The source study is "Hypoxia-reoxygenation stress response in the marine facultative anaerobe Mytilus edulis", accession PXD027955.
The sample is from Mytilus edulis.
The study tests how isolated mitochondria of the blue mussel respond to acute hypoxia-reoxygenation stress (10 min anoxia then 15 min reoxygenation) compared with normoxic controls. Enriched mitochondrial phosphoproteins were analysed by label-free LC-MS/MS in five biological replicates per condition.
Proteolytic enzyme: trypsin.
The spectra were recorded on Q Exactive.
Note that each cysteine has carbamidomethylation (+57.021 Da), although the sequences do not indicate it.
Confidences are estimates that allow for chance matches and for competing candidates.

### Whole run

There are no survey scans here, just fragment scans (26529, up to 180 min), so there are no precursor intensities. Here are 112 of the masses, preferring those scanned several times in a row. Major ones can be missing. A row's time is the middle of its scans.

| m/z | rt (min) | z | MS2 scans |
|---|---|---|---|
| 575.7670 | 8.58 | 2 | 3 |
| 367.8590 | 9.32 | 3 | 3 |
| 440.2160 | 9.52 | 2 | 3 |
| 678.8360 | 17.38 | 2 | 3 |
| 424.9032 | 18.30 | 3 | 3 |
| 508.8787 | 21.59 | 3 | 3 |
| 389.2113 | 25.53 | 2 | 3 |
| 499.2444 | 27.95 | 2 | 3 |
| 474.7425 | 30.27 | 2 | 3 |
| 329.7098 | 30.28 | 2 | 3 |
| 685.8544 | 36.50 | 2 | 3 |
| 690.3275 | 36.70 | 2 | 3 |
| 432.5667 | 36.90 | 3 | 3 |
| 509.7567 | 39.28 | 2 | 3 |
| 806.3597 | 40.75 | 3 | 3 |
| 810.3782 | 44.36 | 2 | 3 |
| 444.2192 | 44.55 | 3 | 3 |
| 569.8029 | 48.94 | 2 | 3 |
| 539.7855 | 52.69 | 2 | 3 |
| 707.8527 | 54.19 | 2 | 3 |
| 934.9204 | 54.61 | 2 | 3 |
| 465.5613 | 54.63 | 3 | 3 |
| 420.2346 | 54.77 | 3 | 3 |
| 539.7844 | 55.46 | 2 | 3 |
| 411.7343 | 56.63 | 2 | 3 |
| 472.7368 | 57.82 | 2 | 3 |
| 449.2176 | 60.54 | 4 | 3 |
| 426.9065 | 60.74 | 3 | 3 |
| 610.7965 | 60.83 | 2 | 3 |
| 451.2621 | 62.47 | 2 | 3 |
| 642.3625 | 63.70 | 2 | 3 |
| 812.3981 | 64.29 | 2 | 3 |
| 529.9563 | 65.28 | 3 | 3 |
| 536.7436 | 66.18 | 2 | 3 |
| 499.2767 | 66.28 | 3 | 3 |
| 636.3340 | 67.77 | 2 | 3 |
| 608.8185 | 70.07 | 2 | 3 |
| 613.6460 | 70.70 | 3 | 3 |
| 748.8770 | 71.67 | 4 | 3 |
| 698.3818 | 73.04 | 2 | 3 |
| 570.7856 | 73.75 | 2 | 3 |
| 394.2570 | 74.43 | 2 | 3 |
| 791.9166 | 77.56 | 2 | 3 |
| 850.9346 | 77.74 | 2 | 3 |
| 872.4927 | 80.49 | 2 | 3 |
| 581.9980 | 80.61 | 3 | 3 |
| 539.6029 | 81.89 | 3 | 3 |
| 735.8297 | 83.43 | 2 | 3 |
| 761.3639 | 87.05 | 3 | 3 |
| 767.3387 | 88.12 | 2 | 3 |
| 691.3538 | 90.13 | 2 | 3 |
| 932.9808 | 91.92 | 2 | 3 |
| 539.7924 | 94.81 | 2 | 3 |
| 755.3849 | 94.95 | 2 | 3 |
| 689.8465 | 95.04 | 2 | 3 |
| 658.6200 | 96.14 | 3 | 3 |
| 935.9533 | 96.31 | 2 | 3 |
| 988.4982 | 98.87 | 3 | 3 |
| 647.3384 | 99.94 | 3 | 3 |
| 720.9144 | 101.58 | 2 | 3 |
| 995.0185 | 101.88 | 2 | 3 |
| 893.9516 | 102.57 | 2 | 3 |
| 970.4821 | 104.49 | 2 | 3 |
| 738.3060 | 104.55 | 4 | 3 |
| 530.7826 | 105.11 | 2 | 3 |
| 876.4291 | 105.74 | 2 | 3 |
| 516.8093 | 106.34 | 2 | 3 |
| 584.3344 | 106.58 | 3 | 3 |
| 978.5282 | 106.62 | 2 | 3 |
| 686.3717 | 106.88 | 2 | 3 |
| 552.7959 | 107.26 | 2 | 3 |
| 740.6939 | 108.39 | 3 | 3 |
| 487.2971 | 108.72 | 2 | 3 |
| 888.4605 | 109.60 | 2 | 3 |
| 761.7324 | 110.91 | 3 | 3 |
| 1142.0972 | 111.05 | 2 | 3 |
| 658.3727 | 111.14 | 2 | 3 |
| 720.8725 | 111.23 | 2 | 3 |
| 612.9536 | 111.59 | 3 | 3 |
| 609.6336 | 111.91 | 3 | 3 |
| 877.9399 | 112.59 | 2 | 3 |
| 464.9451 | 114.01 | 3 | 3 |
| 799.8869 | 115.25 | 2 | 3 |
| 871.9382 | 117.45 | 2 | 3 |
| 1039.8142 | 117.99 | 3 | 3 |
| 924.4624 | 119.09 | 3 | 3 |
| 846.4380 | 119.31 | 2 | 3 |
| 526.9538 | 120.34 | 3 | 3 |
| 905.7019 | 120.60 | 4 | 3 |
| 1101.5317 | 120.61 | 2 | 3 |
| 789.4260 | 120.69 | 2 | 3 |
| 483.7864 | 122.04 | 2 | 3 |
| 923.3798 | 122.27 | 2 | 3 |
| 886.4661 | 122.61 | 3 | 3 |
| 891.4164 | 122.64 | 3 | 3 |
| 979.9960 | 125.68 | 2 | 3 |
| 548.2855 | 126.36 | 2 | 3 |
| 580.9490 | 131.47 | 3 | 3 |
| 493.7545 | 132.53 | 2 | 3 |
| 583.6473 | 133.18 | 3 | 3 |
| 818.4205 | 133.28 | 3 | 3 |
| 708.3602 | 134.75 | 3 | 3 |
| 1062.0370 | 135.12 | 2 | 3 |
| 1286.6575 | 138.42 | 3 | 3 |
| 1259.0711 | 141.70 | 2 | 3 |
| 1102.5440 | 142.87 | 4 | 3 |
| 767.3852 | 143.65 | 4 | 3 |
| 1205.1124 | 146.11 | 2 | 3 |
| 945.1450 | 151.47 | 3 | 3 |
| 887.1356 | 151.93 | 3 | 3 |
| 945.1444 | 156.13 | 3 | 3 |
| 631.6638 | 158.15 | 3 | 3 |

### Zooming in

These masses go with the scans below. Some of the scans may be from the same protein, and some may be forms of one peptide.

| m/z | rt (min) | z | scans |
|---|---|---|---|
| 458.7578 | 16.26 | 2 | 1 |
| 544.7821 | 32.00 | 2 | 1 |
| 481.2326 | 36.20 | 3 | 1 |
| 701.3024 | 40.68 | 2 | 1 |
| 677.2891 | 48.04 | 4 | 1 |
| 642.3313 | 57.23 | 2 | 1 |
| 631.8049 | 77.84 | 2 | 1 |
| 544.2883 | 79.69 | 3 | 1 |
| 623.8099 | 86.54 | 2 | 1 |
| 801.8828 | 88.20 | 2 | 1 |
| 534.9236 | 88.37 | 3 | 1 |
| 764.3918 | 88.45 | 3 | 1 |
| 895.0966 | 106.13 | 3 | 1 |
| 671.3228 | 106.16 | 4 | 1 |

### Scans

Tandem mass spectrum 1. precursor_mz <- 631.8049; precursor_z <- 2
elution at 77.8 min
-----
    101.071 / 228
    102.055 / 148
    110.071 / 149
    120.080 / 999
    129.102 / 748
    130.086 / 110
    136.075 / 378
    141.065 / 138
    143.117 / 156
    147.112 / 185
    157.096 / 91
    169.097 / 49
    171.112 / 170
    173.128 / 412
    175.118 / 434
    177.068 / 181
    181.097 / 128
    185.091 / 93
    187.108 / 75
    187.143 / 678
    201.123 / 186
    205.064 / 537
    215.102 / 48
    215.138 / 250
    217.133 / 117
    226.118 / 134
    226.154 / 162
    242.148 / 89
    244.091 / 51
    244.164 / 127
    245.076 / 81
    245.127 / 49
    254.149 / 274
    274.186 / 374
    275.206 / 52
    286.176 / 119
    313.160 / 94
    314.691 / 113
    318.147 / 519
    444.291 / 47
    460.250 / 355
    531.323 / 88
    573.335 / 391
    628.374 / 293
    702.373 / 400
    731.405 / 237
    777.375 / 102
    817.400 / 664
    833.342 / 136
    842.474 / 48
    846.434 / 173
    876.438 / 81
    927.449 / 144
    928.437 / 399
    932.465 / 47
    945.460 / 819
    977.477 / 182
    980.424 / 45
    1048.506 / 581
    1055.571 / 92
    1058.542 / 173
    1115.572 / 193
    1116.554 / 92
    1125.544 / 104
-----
Fragment annotation:
  175.118 y_1 +R
  274.186 y_2 +V
  460.250 y_4 +GE
  573.335 y_5 +L
  702.373 y_6 +E
  817.400 y_7 +D
  945.460 y_8 +Q
  1058.542 y_9 +L
  1115.572 y_10 +G
  205.064 b_2 +M(+15.99)G
  318.147 b_3 +L
  927.449 y_8-H2O
  928.437 y_8-NH3
  141.065 b_2-CH4SO
  254.149 b_3-CH4SO
  177.068 a_2
  101.071 immonium Q
  102.055 immonium E
Candidate sequences: {"M(+15.99)GLQDELGEVR": "99%"}
Protein: Protein 4.1 homolog,Cytoskeletal protein 4.1,Band 4.1-like protein 1,Band 4.1-like protein 2,Protein 4.1,Band 4.1-like protein 3 (MEDL_32026, A0A8S3SC82)

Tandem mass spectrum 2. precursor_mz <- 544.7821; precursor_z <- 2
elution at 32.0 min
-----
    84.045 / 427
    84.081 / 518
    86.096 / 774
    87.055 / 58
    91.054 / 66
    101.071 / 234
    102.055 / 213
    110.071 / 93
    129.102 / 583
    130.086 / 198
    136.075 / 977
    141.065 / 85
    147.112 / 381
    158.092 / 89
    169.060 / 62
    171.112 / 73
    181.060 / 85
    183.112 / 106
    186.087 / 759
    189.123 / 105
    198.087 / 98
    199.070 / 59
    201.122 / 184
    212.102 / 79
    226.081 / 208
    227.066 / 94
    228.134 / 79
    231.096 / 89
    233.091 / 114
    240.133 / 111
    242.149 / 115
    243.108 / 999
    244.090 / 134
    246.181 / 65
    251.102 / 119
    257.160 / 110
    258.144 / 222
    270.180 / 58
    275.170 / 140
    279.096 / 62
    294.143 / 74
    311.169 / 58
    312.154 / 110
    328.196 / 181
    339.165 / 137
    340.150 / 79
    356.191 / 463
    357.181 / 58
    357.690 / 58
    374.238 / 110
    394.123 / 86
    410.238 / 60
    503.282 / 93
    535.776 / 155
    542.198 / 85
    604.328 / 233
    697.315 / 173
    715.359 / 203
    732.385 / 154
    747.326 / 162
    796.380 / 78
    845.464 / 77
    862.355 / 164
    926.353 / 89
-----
Fragment annotation:
  147.112 y_1 +K
  275.170 y_2 +Q
  374.238 y_3 +V
  503.282 y_4 +E
  604.328 y_5 +T
  732.385 y_6 +Q
  845.464 y_7 +I
  244.090 b_2 +QD
  129.102 y_1-H2O
  130.086 y_1-NH3
  257.160 y_2-H2O
  258.144 y_2-NH3
  715.359 y_6-NH3
  357.690 y_6-H2O++
  226.081 b_2-H2O
  227.066 b_2-NH3
  339.165 b_3-H2O
  340.150 b_3-NH3
  697.315 b_6-H2O
  796.380 b_7-H2O
  101.071 a_1
  535.776 precursor-H2O++
  84.045 immonium E-H2O
  84.081 immonium K-NH3
  86.096 immonium L/I
  102.055 immonium E
Candidate sequences: {"QDIQTEVQK": "99%"}
Protein: Protein 4.1 homolog,Cytoskeletal protein 4.1,Band 4.1-like protein 1,Band 4.1-like protein 2,Protein 4.1,Band 4.1-like protein 3 (MEDL_32026, A0A8S3SC82)

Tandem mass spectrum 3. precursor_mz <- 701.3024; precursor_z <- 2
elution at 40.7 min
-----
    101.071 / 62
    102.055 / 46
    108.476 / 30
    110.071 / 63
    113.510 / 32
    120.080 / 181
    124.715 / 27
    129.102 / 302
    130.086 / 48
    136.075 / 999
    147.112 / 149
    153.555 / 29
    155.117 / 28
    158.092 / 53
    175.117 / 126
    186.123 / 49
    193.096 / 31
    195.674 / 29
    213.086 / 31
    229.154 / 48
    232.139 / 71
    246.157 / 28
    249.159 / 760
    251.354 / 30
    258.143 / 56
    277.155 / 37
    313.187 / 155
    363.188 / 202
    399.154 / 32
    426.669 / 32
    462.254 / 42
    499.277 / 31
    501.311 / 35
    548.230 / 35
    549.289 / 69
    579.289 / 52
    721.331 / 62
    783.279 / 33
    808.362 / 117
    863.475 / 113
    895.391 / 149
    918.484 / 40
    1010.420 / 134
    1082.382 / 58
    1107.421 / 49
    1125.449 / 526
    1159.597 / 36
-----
Fragment annotation:
  147.112 y_1 +K
  363.188 y_3 +SE
  462.254 y_4 +V
  549.289 y_5 +S
  721.331 y_7 +GD
  808.362 y_8 +S
  895.391 y_9 +S
  1010.420 y_10 +D
  1125.449 y_11 +D
  277.155 b_2 +YI
  129.102 y_1-H2O
  130.086 y_1-NH3
  258.143 y_2-H2O
  249.159 a_2
  102.055 immonium E
  136.075 immonium Y
Candidate sequences: {"YIDDSSGDSVSEK": "99%"}
Protein: Protein 4.1 homolog,Cytoskeletal protein 4.1,Band 4.1-like protein 1,Band 4.1-like protein 2,Protein 4.1,Band 4.1-like protein 3 (MEDL_32026, A0A8S3SC82)

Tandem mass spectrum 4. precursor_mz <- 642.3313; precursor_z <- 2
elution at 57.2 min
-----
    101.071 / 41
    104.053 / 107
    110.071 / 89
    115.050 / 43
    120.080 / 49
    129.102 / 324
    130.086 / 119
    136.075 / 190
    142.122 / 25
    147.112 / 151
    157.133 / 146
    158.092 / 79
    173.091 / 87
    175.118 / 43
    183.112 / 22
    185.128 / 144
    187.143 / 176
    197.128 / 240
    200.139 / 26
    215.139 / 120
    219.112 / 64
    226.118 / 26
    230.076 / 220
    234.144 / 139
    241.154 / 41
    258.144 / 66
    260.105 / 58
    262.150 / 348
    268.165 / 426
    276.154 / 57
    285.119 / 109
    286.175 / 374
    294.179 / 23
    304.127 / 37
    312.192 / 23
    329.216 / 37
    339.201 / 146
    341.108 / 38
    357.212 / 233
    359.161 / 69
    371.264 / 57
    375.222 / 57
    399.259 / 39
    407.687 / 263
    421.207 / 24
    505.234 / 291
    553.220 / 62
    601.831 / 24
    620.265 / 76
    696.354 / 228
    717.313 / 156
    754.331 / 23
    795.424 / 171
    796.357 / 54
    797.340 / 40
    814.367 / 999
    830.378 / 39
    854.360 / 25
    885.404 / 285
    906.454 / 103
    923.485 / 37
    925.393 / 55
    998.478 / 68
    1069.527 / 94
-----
Fragment annotation:
  175.118 y_1 +R
  262.150 y_2 +S
  505.234 y_5 +GAD
  620.265 y_6 +D
  717.313 y_7 +P
  359.161 y_7++
  814.367 y_8 +P
  407.687 y_8++
  885.404 y_9 +A
  998.478 y_10 +L
  1069.527 y_11 +A
  215.139 b_2 +IT
  286.175 b_3 +A
  399.259 b_4 +L
  158.092 y_1-NH3
  796.357 y_8-H2O
  797.340 y_8-NH3
  197.128 b_2-H2O
  268.165 b_3-H2O
  187.143 a_2
  371.264 a_4
  157.133 int(AL-CO)
  173.091 int(TA)
  185.128 int(AL)
  357.212 int(TALA)
  553.220 int(PPDGAD)
Candidate sequences: {"ITALAPPDGADSR": "99%"}
Protein: Protein 4.1 homolog,Cytoskeletal protein 4.1,Band 4.1-like protein 1,Band 4.1-like protein 2,Protein 4.1,Band 4.1-like protein 3 (MEDL_32026, A0A8S3SC82)
Probably mixed in: GGDMQVGTYVEK (2+), giving b_2 115.050, y_1 147.112, b_3 230.076, y_2 276.154, y_3 375.222, y_6 696.354, y_7 795.424, y_8 923.485

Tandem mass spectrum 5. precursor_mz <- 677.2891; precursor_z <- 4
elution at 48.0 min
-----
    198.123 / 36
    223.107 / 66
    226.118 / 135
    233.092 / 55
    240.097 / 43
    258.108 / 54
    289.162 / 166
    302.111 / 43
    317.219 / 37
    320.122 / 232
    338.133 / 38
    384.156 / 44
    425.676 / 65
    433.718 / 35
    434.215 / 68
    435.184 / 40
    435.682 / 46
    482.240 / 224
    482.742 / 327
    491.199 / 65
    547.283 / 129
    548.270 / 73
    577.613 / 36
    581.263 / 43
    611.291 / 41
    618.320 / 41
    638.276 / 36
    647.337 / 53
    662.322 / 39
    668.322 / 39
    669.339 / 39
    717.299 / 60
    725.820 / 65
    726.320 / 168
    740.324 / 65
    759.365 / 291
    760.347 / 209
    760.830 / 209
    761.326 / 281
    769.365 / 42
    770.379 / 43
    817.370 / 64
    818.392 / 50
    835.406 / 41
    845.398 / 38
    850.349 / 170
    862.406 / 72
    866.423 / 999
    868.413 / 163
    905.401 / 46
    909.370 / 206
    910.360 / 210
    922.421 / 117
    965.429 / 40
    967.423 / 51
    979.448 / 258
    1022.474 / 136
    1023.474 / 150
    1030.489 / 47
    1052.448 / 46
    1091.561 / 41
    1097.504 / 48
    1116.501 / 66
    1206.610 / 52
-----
Fragment annotation:
  547.283 y_4
  662.322 y_5 +D
  759.365 y_6 +P
  922.421 y_7 +Y
  979.448 y_8 +G
  1116.501 y_9 +H
  725.820 y_12++ +GYN
  338.133 b_3 +YSS
  910.360 b_8
  905.401 y_7-NH3
  717.299 y_12-NH3++
  233.092 b_2-H2O
  320.122 b_3-H2O
  223.107 a_2
  726.320 y_12++ M+1
Candidate sequences: {"YSSMPQTN(+0.98)NTEGYNHGYPDEKDR with an M+2 precursor": "35%", "YSSMPQTNN(+0.98)TEGYNHGYPDEKDR with an M+2 precursor": "20%", "YSSMPQTNNTEGYNHGYPDEKDR with an M+3 precursor": "20%", "YSSMPQTNNTEGYN(+0.98)HGYPDEKDR with an M+2 precursor": "5%"}
Protein: Protein 4.1 homolog,Cytoskeletal protein 4.1,Band 4.1-like protein 1,Band 4.1-like protein 2,Protein 4.1,Band 4.1-like protein 3 (MEDL_32026, A0A8S3SC82)

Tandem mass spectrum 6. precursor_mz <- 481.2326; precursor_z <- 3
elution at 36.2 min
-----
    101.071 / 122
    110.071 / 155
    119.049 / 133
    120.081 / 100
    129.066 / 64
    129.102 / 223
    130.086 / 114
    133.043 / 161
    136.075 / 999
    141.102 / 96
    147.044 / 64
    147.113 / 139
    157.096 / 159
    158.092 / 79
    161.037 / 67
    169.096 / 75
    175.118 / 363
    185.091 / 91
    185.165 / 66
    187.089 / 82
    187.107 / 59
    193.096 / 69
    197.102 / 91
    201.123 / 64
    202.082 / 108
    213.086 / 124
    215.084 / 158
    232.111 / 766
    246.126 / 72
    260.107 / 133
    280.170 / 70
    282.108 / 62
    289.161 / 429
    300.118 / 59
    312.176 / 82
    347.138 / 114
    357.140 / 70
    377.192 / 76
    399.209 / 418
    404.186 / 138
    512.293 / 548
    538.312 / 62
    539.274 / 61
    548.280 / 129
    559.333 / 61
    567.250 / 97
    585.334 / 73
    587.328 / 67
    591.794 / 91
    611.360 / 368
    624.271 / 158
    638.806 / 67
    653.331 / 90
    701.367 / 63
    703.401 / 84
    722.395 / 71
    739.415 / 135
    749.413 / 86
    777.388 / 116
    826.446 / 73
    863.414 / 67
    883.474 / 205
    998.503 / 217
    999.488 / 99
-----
Fragment annotation:
  175.118 y_1 +R
  312.176 y_2 +H
  399.209 y_3 +S
  512.293 y_4 +I
  611.360 y_5 +V
  739.415 y_6 +Q
  826.446 y_7 +S
  883.474 y_8 +G
  998.503 y_9 +D
  548.280 y_10++ +P
  591.794 y_11++ +S
  260.107 b_2 +CV
  347.138 b_3 +S
  158.092 y_1-NH3
  722.395 y_6-NH3
  539.274 y_10-H2O++
  133.043 a_1
  232.111 a_2
  157.096 int(SP-CO)
  169.096 int(VS-H2O)
  185.091 int(SP)
  187.107 int(VS)
  201.123 int(IS)
  213.086 int(PD)
  282.108 int(SPD-H2O)
  300.118 int(SPD)
  357.140 int(SPDG)
  101.071 immonium Q
  110.071 immonium H
Candidate sequences: {"CVSPDGSQVISHR": "99%"}
Protein: Protein 4.1 homolog,Cytoskeletal protein 4.1,Band 4.1-like protein 1,Band 4.1-like protein 2,Protein 4.1,Band 4.1-like protein 3 (MEDL_32026, A0A8S3SC82)

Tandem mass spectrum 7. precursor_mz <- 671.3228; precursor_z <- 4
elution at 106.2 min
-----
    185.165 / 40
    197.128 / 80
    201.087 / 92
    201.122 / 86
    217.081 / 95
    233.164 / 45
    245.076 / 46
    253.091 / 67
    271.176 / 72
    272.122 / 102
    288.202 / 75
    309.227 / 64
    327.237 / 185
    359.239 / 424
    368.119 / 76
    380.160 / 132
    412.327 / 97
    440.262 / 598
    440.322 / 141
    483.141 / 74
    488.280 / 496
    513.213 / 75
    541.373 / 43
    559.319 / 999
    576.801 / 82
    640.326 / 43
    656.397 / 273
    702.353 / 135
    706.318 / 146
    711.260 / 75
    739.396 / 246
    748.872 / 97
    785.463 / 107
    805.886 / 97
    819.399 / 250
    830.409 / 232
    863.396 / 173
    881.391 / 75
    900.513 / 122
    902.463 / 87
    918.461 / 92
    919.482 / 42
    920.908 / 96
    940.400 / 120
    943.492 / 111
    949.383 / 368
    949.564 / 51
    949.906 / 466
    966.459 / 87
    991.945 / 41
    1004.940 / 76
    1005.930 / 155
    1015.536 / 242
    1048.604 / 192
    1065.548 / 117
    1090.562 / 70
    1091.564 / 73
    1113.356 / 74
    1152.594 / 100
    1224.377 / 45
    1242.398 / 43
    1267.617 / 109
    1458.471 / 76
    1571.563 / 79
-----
Fragment annotation:
  288.202 y_2 +IR
  359.239 y_3 +A
  488.280 y_4 +E
  559.319 y_5 +A
  900.513 y_8 +DLL
  1015.536 y_9 +D
  1152.594 y_10 +H
  576.801 y_10++
  1267.617 y_11 +D
  805.886 y_14++ +DDL
  863.396 y_15++ +D
  920.908 y_16++ +D
  327.237 b_3 +KVV
  440.322 b_4 +I
  541.373 b_5 +T
  656.397 b_6 +D
  1005.930 b_18++
  271.176 y_2-NH3
  1004.940 y_18-H2O++
  309.227 b_3-H2O
  940.400 b_17-H2O++
  412.327 a_4
  201.087 int(AE)
  217.081 int(TD)
  245.076 int(DE)
  253.091 int(DH)
  272.122 int(AEA)
  368.119 int(DHD)
Candidate sequences: {"KVVITDEGDDDDLDHDDLLAEAIR": "99%"}
Protein: Protein 4.1 homolog,Cytoskeletal protein 4.1,Band 4.1-like protein 1,Band 4.1-like protein 2,Protein 4.1,Band 4.1-like protein 3 (MEDL_32026, A0A8S3SC82)

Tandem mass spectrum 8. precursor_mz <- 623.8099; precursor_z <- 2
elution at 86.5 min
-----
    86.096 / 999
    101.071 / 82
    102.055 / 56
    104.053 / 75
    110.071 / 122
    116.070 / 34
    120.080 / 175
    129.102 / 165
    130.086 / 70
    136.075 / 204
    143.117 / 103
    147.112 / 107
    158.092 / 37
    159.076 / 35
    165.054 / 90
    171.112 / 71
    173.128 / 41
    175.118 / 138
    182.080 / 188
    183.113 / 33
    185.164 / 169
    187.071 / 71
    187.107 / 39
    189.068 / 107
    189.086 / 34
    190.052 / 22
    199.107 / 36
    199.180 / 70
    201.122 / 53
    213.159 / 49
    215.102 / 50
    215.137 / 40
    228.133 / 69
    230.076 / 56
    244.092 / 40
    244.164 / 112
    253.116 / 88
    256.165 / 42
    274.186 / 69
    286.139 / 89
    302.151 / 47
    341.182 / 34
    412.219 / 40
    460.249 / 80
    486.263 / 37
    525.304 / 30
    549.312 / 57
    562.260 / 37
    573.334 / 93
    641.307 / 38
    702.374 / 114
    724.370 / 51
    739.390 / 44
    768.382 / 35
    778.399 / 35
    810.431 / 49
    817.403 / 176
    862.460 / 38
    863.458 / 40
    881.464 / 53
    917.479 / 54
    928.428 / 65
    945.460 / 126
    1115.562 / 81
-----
Against scan 1, the neutral mass is about 15.99 Da lighter. Recurring here: scan 1's y_1, y_2, y_4, y_5, y_6, y_7, y_8 and y_10. Moved by the same mass: that scan's b_2 to 189.068, b_3 to 302.151.
Fragment annotation:
  175.118 y_1 +R
  274.186 y_2 +V
  460.249 y_4 +GE
  573.334 y_5 +L
  702.374 y_6 +E
  817.403 y_7 +D
  945.460 y_8 +Q
  1115.562 y_10 +GL
  189.068 b_2 +MG
  302.151 b_3 +L
  158.092 y_1-NH3
  928.428 y_8-NH3
  286.139 int(GEV)
  86.096 immonium L/I
  101.071 immonium Q
  102.055 immonium E
  104.053 immonium M
Candidate sequences: {"MGLQDELGEVR": "99%"}
Protein: Protein 4.1 homolog,Cytoskeletal protein 4.1,Band 4.1-like protein 1,Band 4.1-like protein 2,Protein 4.1,Band 4.1-like protein 3 (MEDL_32026, A0A8S3SC82)

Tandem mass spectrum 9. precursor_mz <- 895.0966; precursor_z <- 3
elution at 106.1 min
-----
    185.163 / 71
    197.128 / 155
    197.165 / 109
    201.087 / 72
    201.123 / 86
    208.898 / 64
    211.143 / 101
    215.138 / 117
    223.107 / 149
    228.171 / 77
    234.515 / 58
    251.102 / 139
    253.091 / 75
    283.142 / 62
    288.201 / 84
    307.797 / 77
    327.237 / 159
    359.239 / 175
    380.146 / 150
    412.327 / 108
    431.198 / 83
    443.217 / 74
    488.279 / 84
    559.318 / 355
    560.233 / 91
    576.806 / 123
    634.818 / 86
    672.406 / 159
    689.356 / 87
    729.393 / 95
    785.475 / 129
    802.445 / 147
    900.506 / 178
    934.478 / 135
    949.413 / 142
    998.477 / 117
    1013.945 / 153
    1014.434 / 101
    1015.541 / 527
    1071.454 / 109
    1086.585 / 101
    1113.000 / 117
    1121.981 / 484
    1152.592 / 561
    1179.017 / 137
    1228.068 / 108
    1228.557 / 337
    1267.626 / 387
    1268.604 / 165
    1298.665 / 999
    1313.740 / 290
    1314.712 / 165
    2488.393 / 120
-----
Fragment annotation:
  288.201 y_2 +IR
  359.239 y_3 +A
  488.279 y_4 +E
  559.318 y_5 +A
  672.406 y_6 +L
  785.475 y_7 +L
  900.506 y_8 +D
  1015.541 y_9 +D
  1152.592 y_10 +H
  576.806 y_10++
  1267.626 y_11 +D
  1013.945 y_18++
  1071.454 y_19++ +D
  1121.981 y_20++ +T
  1228.068 y_22++ +VI
  228.171 b_2 +KV
  327.237 b_3 +V
  949.413 b_17++
  1113.000 y_20-H2O++
  1268.604 y_23-H2O++
  211.143 b_2-NH3
  197.128 int(IT-H2O)
  201.087 int(AE)
  215.138 int(IT)
  253.091 int(DH)
Candidate sequences: {"KVVITDEGDDDDLDHDDLLAEAIR with an M+1 precursor": "99%"}
Protein: Protein 4.1 homolog,Cytoskeletal protein 4.1,Band 4.1-like protein 1,Band 4.1-like protein 2,Protein 4.1,Band 4.1-like protein 3 (MEDL_32026, A0A8S3SC82)

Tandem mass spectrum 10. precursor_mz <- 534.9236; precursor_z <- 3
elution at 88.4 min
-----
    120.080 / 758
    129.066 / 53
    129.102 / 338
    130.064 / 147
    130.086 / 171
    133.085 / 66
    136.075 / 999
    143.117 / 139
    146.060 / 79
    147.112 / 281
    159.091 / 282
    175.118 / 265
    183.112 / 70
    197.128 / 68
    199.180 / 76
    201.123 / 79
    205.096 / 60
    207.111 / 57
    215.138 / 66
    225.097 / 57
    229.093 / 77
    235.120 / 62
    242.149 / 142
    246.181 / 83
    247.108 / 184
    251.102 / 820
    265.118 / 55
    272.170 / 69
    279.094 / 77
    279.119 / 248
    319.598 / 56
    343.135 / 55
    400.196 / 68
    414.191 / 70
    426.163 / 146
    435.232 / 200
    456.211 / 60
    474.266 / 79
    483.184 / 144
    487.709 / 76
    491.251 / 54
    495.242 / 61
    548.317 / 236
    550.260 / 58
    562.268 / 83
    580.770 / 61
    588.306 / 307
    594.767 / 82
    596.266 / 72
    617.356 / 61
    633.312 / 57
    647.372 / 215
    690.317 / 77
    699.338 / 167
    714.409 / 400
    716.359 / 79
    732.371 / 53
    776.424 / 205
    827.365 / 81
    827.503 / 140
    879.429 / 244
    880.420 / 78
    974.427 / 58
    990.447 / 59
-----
Fragment annotation:
  147.112 y_1 +K
  246.181 y_2 +V
  474.266 y_4 +NN
  588.306 y_5 +N
  716.359 y_6 +Q
  879.429 y_7 +Y
  279.094 b_2 +DY
  426.163 b_3 +F
  483.184 b_4 +G
  596.266 b_5 +L
  129.102 y_1-H2O
  130.086 y_1-NH3
  699.338 y_6-NH3
  990.447 y_8-NH3
  251.102 a_2
  205.096 int(FG)
  229.093 int(NN)
  242.149 int(LQ)
  343.135 int(NNN)
  120.080 immonium F
  136.075 immonium Y
Candidate sequences: {"DYFGLQYQNNNVK": "99%"}
Protein: Protein 4.1 homolog,Cytoskeletal protein 4.1,Band 4.1-like protein 1,Band 4.1-like protein 2,Protein 4.1,Band 4.1-like protein 3 (MEDL_32026, A0A8S3SC82)

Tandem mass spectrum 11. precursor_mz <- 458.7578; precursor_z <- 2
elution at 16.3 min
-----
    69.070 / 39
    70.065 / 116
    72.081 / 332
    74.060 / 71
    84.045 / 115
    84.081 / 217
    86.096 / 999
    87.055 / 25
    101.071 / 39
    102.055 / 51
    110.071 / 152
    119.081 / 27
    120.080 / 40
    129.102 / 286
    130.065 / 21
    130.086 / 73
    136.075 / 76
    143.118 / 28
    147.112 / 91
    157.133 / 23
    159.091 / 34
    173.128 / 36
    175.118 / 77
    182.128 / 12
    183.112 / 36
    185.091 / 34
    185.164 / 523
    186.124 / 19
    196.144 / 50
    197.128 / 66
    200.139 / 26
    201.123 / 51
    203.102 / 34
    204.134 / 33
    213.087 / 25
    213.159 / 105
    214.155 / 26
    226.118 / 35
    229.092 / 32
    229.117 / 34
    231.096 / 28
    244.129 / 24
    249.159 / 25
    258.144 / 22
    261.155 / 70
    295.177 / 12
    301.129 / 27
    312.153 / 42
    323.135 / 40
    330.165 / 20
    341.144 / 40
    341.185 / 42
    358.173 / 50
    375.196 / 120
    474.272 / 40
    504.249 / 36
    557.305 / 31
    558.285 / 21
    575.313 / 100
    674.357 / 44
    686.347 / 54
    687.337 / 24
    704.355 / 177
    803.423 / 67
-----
Fragment annotation:
  147.112 y_1 +K
  261.155 y_2 +N
  375.196 y_3 +N
  575.313 y_5 +TV
  704.355 y_6 +E
  803.423 y_7 +V
  213.159 b_2 +IV
  129.102 y_1-H2O
  130.086 y_1-NH3
  244.129 y_2-NH3
  358.173 y_3-NH3
  557.305 y_5-H2O
  558.285 y_5-NH3
  686.347 y_6-H2O
  185.164 a_2
  173.128 int(TV-CO)
  183.112 int(TV-H2O)
  201.123 int(TV)
  203.102 int(ET-CO)
  213.087 int(ET-H2O)
  229.092 int(NN)
  229.117 int(VE)
  231.096 int(ET)
  312.153 int(VET-H2O)
  330.165 int(VET)
  72.081 immonium V
  74.060 immonium T
  84.045 immonium E-H2O
  84.081 immonium K-NH3
  86.096 immonium L/I
  87.055 immonium N
  102.055 immonium E
Candidate sequences: {"IVETVNNK": "99%"}
Protein: Protein 4.1 homolog,Cytoskeletal protein 4.1,Band 4.1-like protein 1,Band 4.1-like protein 2,Protein 4.1,Band 4.1-like protein 3 (MEDL_32026, A0A8S3SC82)

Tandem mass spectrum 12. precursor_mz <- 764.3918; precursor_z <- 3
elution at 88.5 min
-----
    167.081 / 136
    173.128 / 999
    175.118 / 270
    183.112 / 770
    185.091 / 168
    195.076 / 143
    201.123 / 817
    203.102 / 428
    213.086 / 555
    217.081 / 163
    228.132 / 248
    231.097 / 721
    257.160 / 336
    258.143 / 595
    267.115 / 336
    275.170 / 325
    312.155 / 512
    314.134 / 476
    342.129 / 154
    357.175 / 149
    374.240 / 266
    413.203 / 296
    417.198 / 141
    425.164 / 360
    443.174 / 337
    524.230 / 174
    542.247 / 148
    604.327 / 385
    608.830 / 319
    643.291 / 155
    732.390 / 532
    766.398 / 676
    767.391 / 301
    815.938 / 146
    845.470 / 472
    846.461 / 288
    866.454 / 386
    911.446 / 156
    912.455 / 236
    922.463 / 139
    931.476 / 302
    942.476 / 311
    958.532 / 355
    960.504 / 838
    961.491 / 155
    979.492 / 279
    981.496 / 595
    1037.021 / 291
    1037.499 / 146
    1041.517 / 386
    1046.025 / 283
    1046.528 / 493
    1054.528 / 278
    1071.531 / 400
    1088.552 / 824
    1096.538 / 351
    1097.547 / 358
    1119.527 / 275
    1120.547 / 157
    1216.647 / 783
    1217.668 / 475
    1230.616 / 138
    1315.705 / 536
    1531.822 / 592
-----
Against scan 2, this peptide measures about 1202.60 Da heavier. Recurring here: scan 2's y_2, y_3, y_5, y_6 and y_7.
Fragment annotation:
  275.170 y_2 +QK
  374.240 y_3 +V
  604.327 y_5 +TE
  732.390 y_6 +Q
  845.470 y_7 +I
  960.504 y_8 +D
  1088.552 y_9 +Q
  1216.647 y_10 +K
  608.830 y_10++
  1315.705 y_11 +V
  766.398 y_13++ +SE
  815.938 y_14++ +V
  866.454 y_15++ +T
  981.496 y_17++ +TE
  1046.025 y_18++ +E
  1096.538 y_19++ +T
  201.123 b_2 +VT
  257.160 y_2-H2O
  258.143 y_2-NH3
  942.476 y_8-H2O
  1071.531 y_9-NH3
  922.463 y_16-NH3++
  1037.021 y_18-H2O++
  1037.499 y_18-NH3++
  183.112 b_2-H2O
  312.155 b_3-H2O
  413.203 b_4-H2O
  542.247 b_5-H2O
  643.291 b_6-H2O
  173.128 a_2
  203.102 int(TE-CO)
  213.086 int(TE-H2O)
  217.081 int(SE)
  228.132 int(VQ)
  231.097 int(TE)
  357.175 int(QDI)
  417.198 int(ETVS)
  1046.528 y_18++ M+1
Candidate sequences: {"VTETETVSEVKQDIQTEVQK": "99%"}
Protein: Protein 4.1 homolog,Cytoskeletal protein 4.1,Band 4.1-like protein 1,Band 4.1-like protein 2,Protein 4.1,Band 4.1-like protein 3 (MEDL_32026, A0A8S3SC82)

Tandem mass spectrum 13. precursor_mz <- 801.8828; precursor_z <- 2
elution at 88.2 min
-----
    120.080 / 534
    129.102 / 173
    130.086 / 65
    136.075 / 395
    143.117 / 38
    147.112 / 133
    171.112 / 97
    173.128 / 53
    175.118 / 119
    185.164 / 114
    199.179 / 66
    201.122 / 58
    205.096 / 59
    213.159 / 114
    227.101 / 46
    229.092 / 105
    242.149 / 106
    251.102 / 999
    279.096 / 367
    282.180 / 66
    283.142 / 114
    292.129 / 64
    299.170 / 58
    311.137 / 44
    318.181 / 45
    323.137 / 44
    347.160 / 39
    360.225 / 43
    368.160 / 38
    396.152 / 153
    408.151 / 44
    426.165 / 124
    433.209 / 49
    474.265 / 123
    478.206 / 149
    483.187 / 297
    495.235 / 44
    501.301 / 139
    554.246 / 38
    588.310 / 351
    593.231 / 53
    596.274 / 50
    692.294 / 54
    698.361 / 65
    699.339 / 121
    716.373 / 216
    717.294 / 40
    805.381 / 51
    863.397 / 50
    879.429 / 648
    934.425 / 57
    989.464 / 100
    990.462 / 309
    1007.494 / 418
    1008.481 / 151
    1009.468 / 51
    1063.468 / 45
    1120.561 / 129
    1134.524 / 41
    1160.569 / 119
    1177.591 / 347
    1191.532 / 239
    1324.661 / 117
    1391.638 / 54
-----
The same neutral mass as scan 10, in a different charge state and at about the same time. Shared peaks include scan 10's b_3, b_4, b_5, y_1, y_4, y_5, y_6 and y_7.
Fragment annotation:
  147.112 y_1 +K
  360.225 y_3 +NV
  474.265 y_4 +N
  588.310 y_5 +N
  716.373 y_6 +Q
  879.429 y_7 +Y
  1007.494 y_8 +Q
  1120.561 y_9 +L
  1177.591 y_10 +G
  1324.661 y_11 +F
  279.096 b_2 +DY
  426.165 b_3 +F
  483.187 b_4 +G
  596.274 b_5 +L
  129.102 y_1-H2O
  130.086 y_1-NH3
  699.339 y_6-NH3
  990.462 y_8-NH3
  1160.569 y_10-NH3
  408.151 b_3-H2O
  251.102 a_2
  143.117 int(GL-CO)
  171.112 int(GL)
  205.096 int(FG)
  229.092 int(NN)
  242.149 int(LQ)
  283.142 int(YF-CO)
  292.129 int(QY)
  299.170 int(GLQ)
  311.137 int(YF)
  318.181 int(FGL)
  368.160 int(YFG)
  120.080 immonium F
  136.075 immonium Y
Candidate sequences: {"DYFGLQYQNNNVK": "99%"}
Protein: Protein 4.1 homolog,Cytoskeletal protein 4.1,Band 4.1-like protein 1,Band 4.1-like protein 2,Protein 4.1,Band 4.1-like protein 3 (MEDL_32026, A0A8S3SC82)
Probably mixed in: LVSIGAEEIVDGNCK (2+), giving b_2 213.159, y_4 478.206, y_5 593.231, y_7 805.381, y_8 934.425, y_9 1063.468, y_11 1191.532, y_13 1391.638

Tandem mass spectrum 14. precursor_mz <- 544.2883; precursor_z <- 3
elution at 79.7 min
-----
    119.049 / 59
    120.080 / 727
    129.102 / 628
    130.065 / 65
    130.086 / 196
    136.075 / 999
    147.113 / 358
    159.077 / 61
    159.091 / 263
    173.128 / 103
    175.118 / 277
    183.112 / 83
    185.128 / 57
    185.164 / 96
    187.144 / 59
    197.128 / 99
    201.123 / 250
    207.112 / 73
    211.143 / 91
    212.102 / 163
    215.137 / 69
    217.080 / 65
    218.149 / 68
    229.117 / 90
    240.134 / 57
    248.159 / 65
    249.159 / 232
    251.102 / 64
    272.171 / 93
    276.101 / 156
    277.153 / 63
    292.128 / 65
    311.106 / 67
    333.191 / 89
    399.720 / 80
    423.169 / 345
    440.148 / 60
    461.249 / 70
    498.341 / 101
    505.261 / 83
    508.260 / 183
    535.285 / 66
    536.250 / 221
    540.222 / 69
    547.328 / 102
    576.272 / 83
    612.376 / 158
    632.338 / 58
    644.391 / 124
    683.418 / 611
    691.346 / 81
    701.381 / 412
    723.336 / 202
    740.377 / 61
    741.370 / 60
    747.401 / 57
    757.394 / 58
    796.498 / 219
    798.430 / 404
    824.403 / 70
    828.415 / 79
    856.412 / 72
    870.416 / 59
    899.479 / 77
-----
Fragment annotation:
  147.113 y_1 +K
  248.159 y_2 +T
  505.261 y_4 +QE
  701.381 y_6 +PV
  798.430 y_7 +P
  399.720 y_7++
  899.479 y_8 +T
  276.101 b_2 +M(+15.99)Q
  423.169 b_3 +F
  536.250 b_4 +I
  129.102 y_1-H2O
  130.086 y_1-NH3
  212.102 b_2-CH4SO
  508.260 a_4
  120.080 immonium F
Candidate sequences: {"M(+15.99)QFIPVTPPVQETK": "99%"}
Protein: Protein 4.1 homolog,Cytoskeletal protein 4.1,Band 4.1-like protein 1,Band 4.1-like protein 2,Protein 4.1,Band 4.1-like protein 3 (MEDL_32026, A0A8S3SC82)

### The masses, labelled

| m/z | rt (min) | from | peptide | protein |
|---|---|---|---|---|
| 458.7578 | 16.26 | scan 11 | IVETVNNK | Protein 4.1 homolog,Cytoskeletal protein 4.1,Band 4.1-like protein 1,Band 4.1-like protein 2,Protein 4.1,Band 4.1-like protein 3 (A0A8S3SC82) |
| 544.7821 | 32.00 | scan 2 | QDIQTEVQK | Protein 4.1 homolog,Cytoskeletal protein 4.1,Band 4.1-like protein 1,Band 4.1-like protein 2,Protein 4.1,Band 4.1-like protein 3 (A0A8S3SC82) |
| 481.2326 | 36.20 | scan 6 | CVSPDGSQVISHR | Protein 4.1 homolog,Cytoskeletal protein 4.1,Band 4.1-like protein 1,Band 4.1-like protein 2,Protein 4.1,Band 4.1-like protein 3 (A0A8S3SC82) |
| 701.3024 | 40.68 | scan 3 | YIDDSSGDSVSEK | Protein 4.1 homolog,Cytoskeletal protein 4.1,Band 4.1-like protein 1,Band 4.1-like protein 2,Protein 4.1,Band 4.1-like protein 3 (A0A8S3SC82) |
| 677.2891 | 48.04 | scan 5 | YSSMPQTN(+0.98)NTEGYNHGYPDEKDR with an M+2 precursor (uncertain) | Protein 4.1 homolog,Cytoskeletal protein 4.1,Band 4.1-like protein 1,Band 4.1-like protein 2,Protein 4.1,Band 4.1-like protein 3 (A0A8S3SC82) |
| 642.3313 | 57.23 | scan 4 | ITALAPPDGADSR | Protein 4.1 homolog,Cytoskeletal protein 4.1,Band 4.1-like protein 1,Band 4.1-like protein 2,Protein 4.1,Band 4.1-like protein 3 (A0A8S3SC82) |
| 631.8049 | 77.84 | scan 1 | M(+15.99)GLQDELGEVR | Protein 4.1 homolog,Cytoskeletal protein 4.1,Band 4.1-like protein 1,Band 4.1-like protein 2,Protein 4.1,Band 4.1-like protein 3 (A0A8S3SC82) |
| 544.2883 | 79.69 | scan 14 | M(+15.99)QFIPVTPPVQETK | Protein 4.1 homolog,Cytoskeletal protein 4.1,Band 4.1-like protein 1,Band 4.1-like protein 2,Protein 4.1,Band 4.1-like protein 3 (A0A8S3SC82) |
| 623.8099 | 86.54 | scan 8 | MGLQDELGEVR | Protein 4.1 homolog,Cytoskeletal protein 4.1,Band 4.1-like protein 1,Band 4.1-like protein 2,Protein 4.1,Band 4.1-like protein 3 (A0A8S3SC82) |
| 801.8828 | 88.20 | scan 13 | DYFGLQYQNNNVK | Protein 4.1 homolog,Cytoskeletal protein 4.1,Band 4.1-like protein 1,Band 4.1-like protein 2,Protein 4.1,Band 4.1-like protein 3 (A0A8S3SC82) |
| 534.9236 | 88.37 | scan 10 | DYFGLQYQNNNVK | Protein 4.1 homolog,Cytoskeletal protein 4.1,Band 4.1-like protein 1,Band 4.1-like protein 2,Protein 4.1,Band 4.1-like protein 3 (A0A8S3SC82) |
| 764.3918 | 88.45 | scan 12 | VTETETVSEVKQDIQTEVQK | Protein 4.1 homolog,Cytoskeletal protein 4.1,Band 4.1-like protein 1,Band 4.1-like protein 2,Protein 4.1,Band 4.1-like protein 3 (A0A8S3SC82) |
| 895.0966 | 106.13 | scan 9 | KVVITDEGDDDDLDHDDLLAEAIR with an M+1 precursor | Protein 4.1 homolog,Cytoskeletal protein 4.1,Band 4.1-like protein 1,Band 4.1-like protein 2,Protein 4.1,Band 4.1-like protein 3 (A0A8S3SC82) |
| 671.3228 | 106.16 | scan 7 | KVVITDEGDDDDLDHDDLLAEAIR | Protein 4.1 homolog,Cytoskeletal protein 4.1,Band 4.1-like protein 1,Band 4.1-like protein 2,Protein 4.1,Band 4.1-like protein 3 (A0A8S3SC82) |

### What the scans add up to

- Scans 1, 2, 3, 4, 5, 6, 7, 8, 9, 10, 11, 12, 13 and 14: 11 peptides of Protein 4.1 homolog,Cytoskeletal protein 4.1,Band 4.1-like protein 1,Band 4.1-like protein 2,Protein 4.1,Band 4.1-like protein 3 (MEDL_32026, A0A8S3SC82). These scans cover residues 257-269, 545-567, 718-730, 830-837, 1071-1090, 1136-1148, 1189-1199, 1269-1281, 1638-1651 and 1784-1807 of its 1837 residues.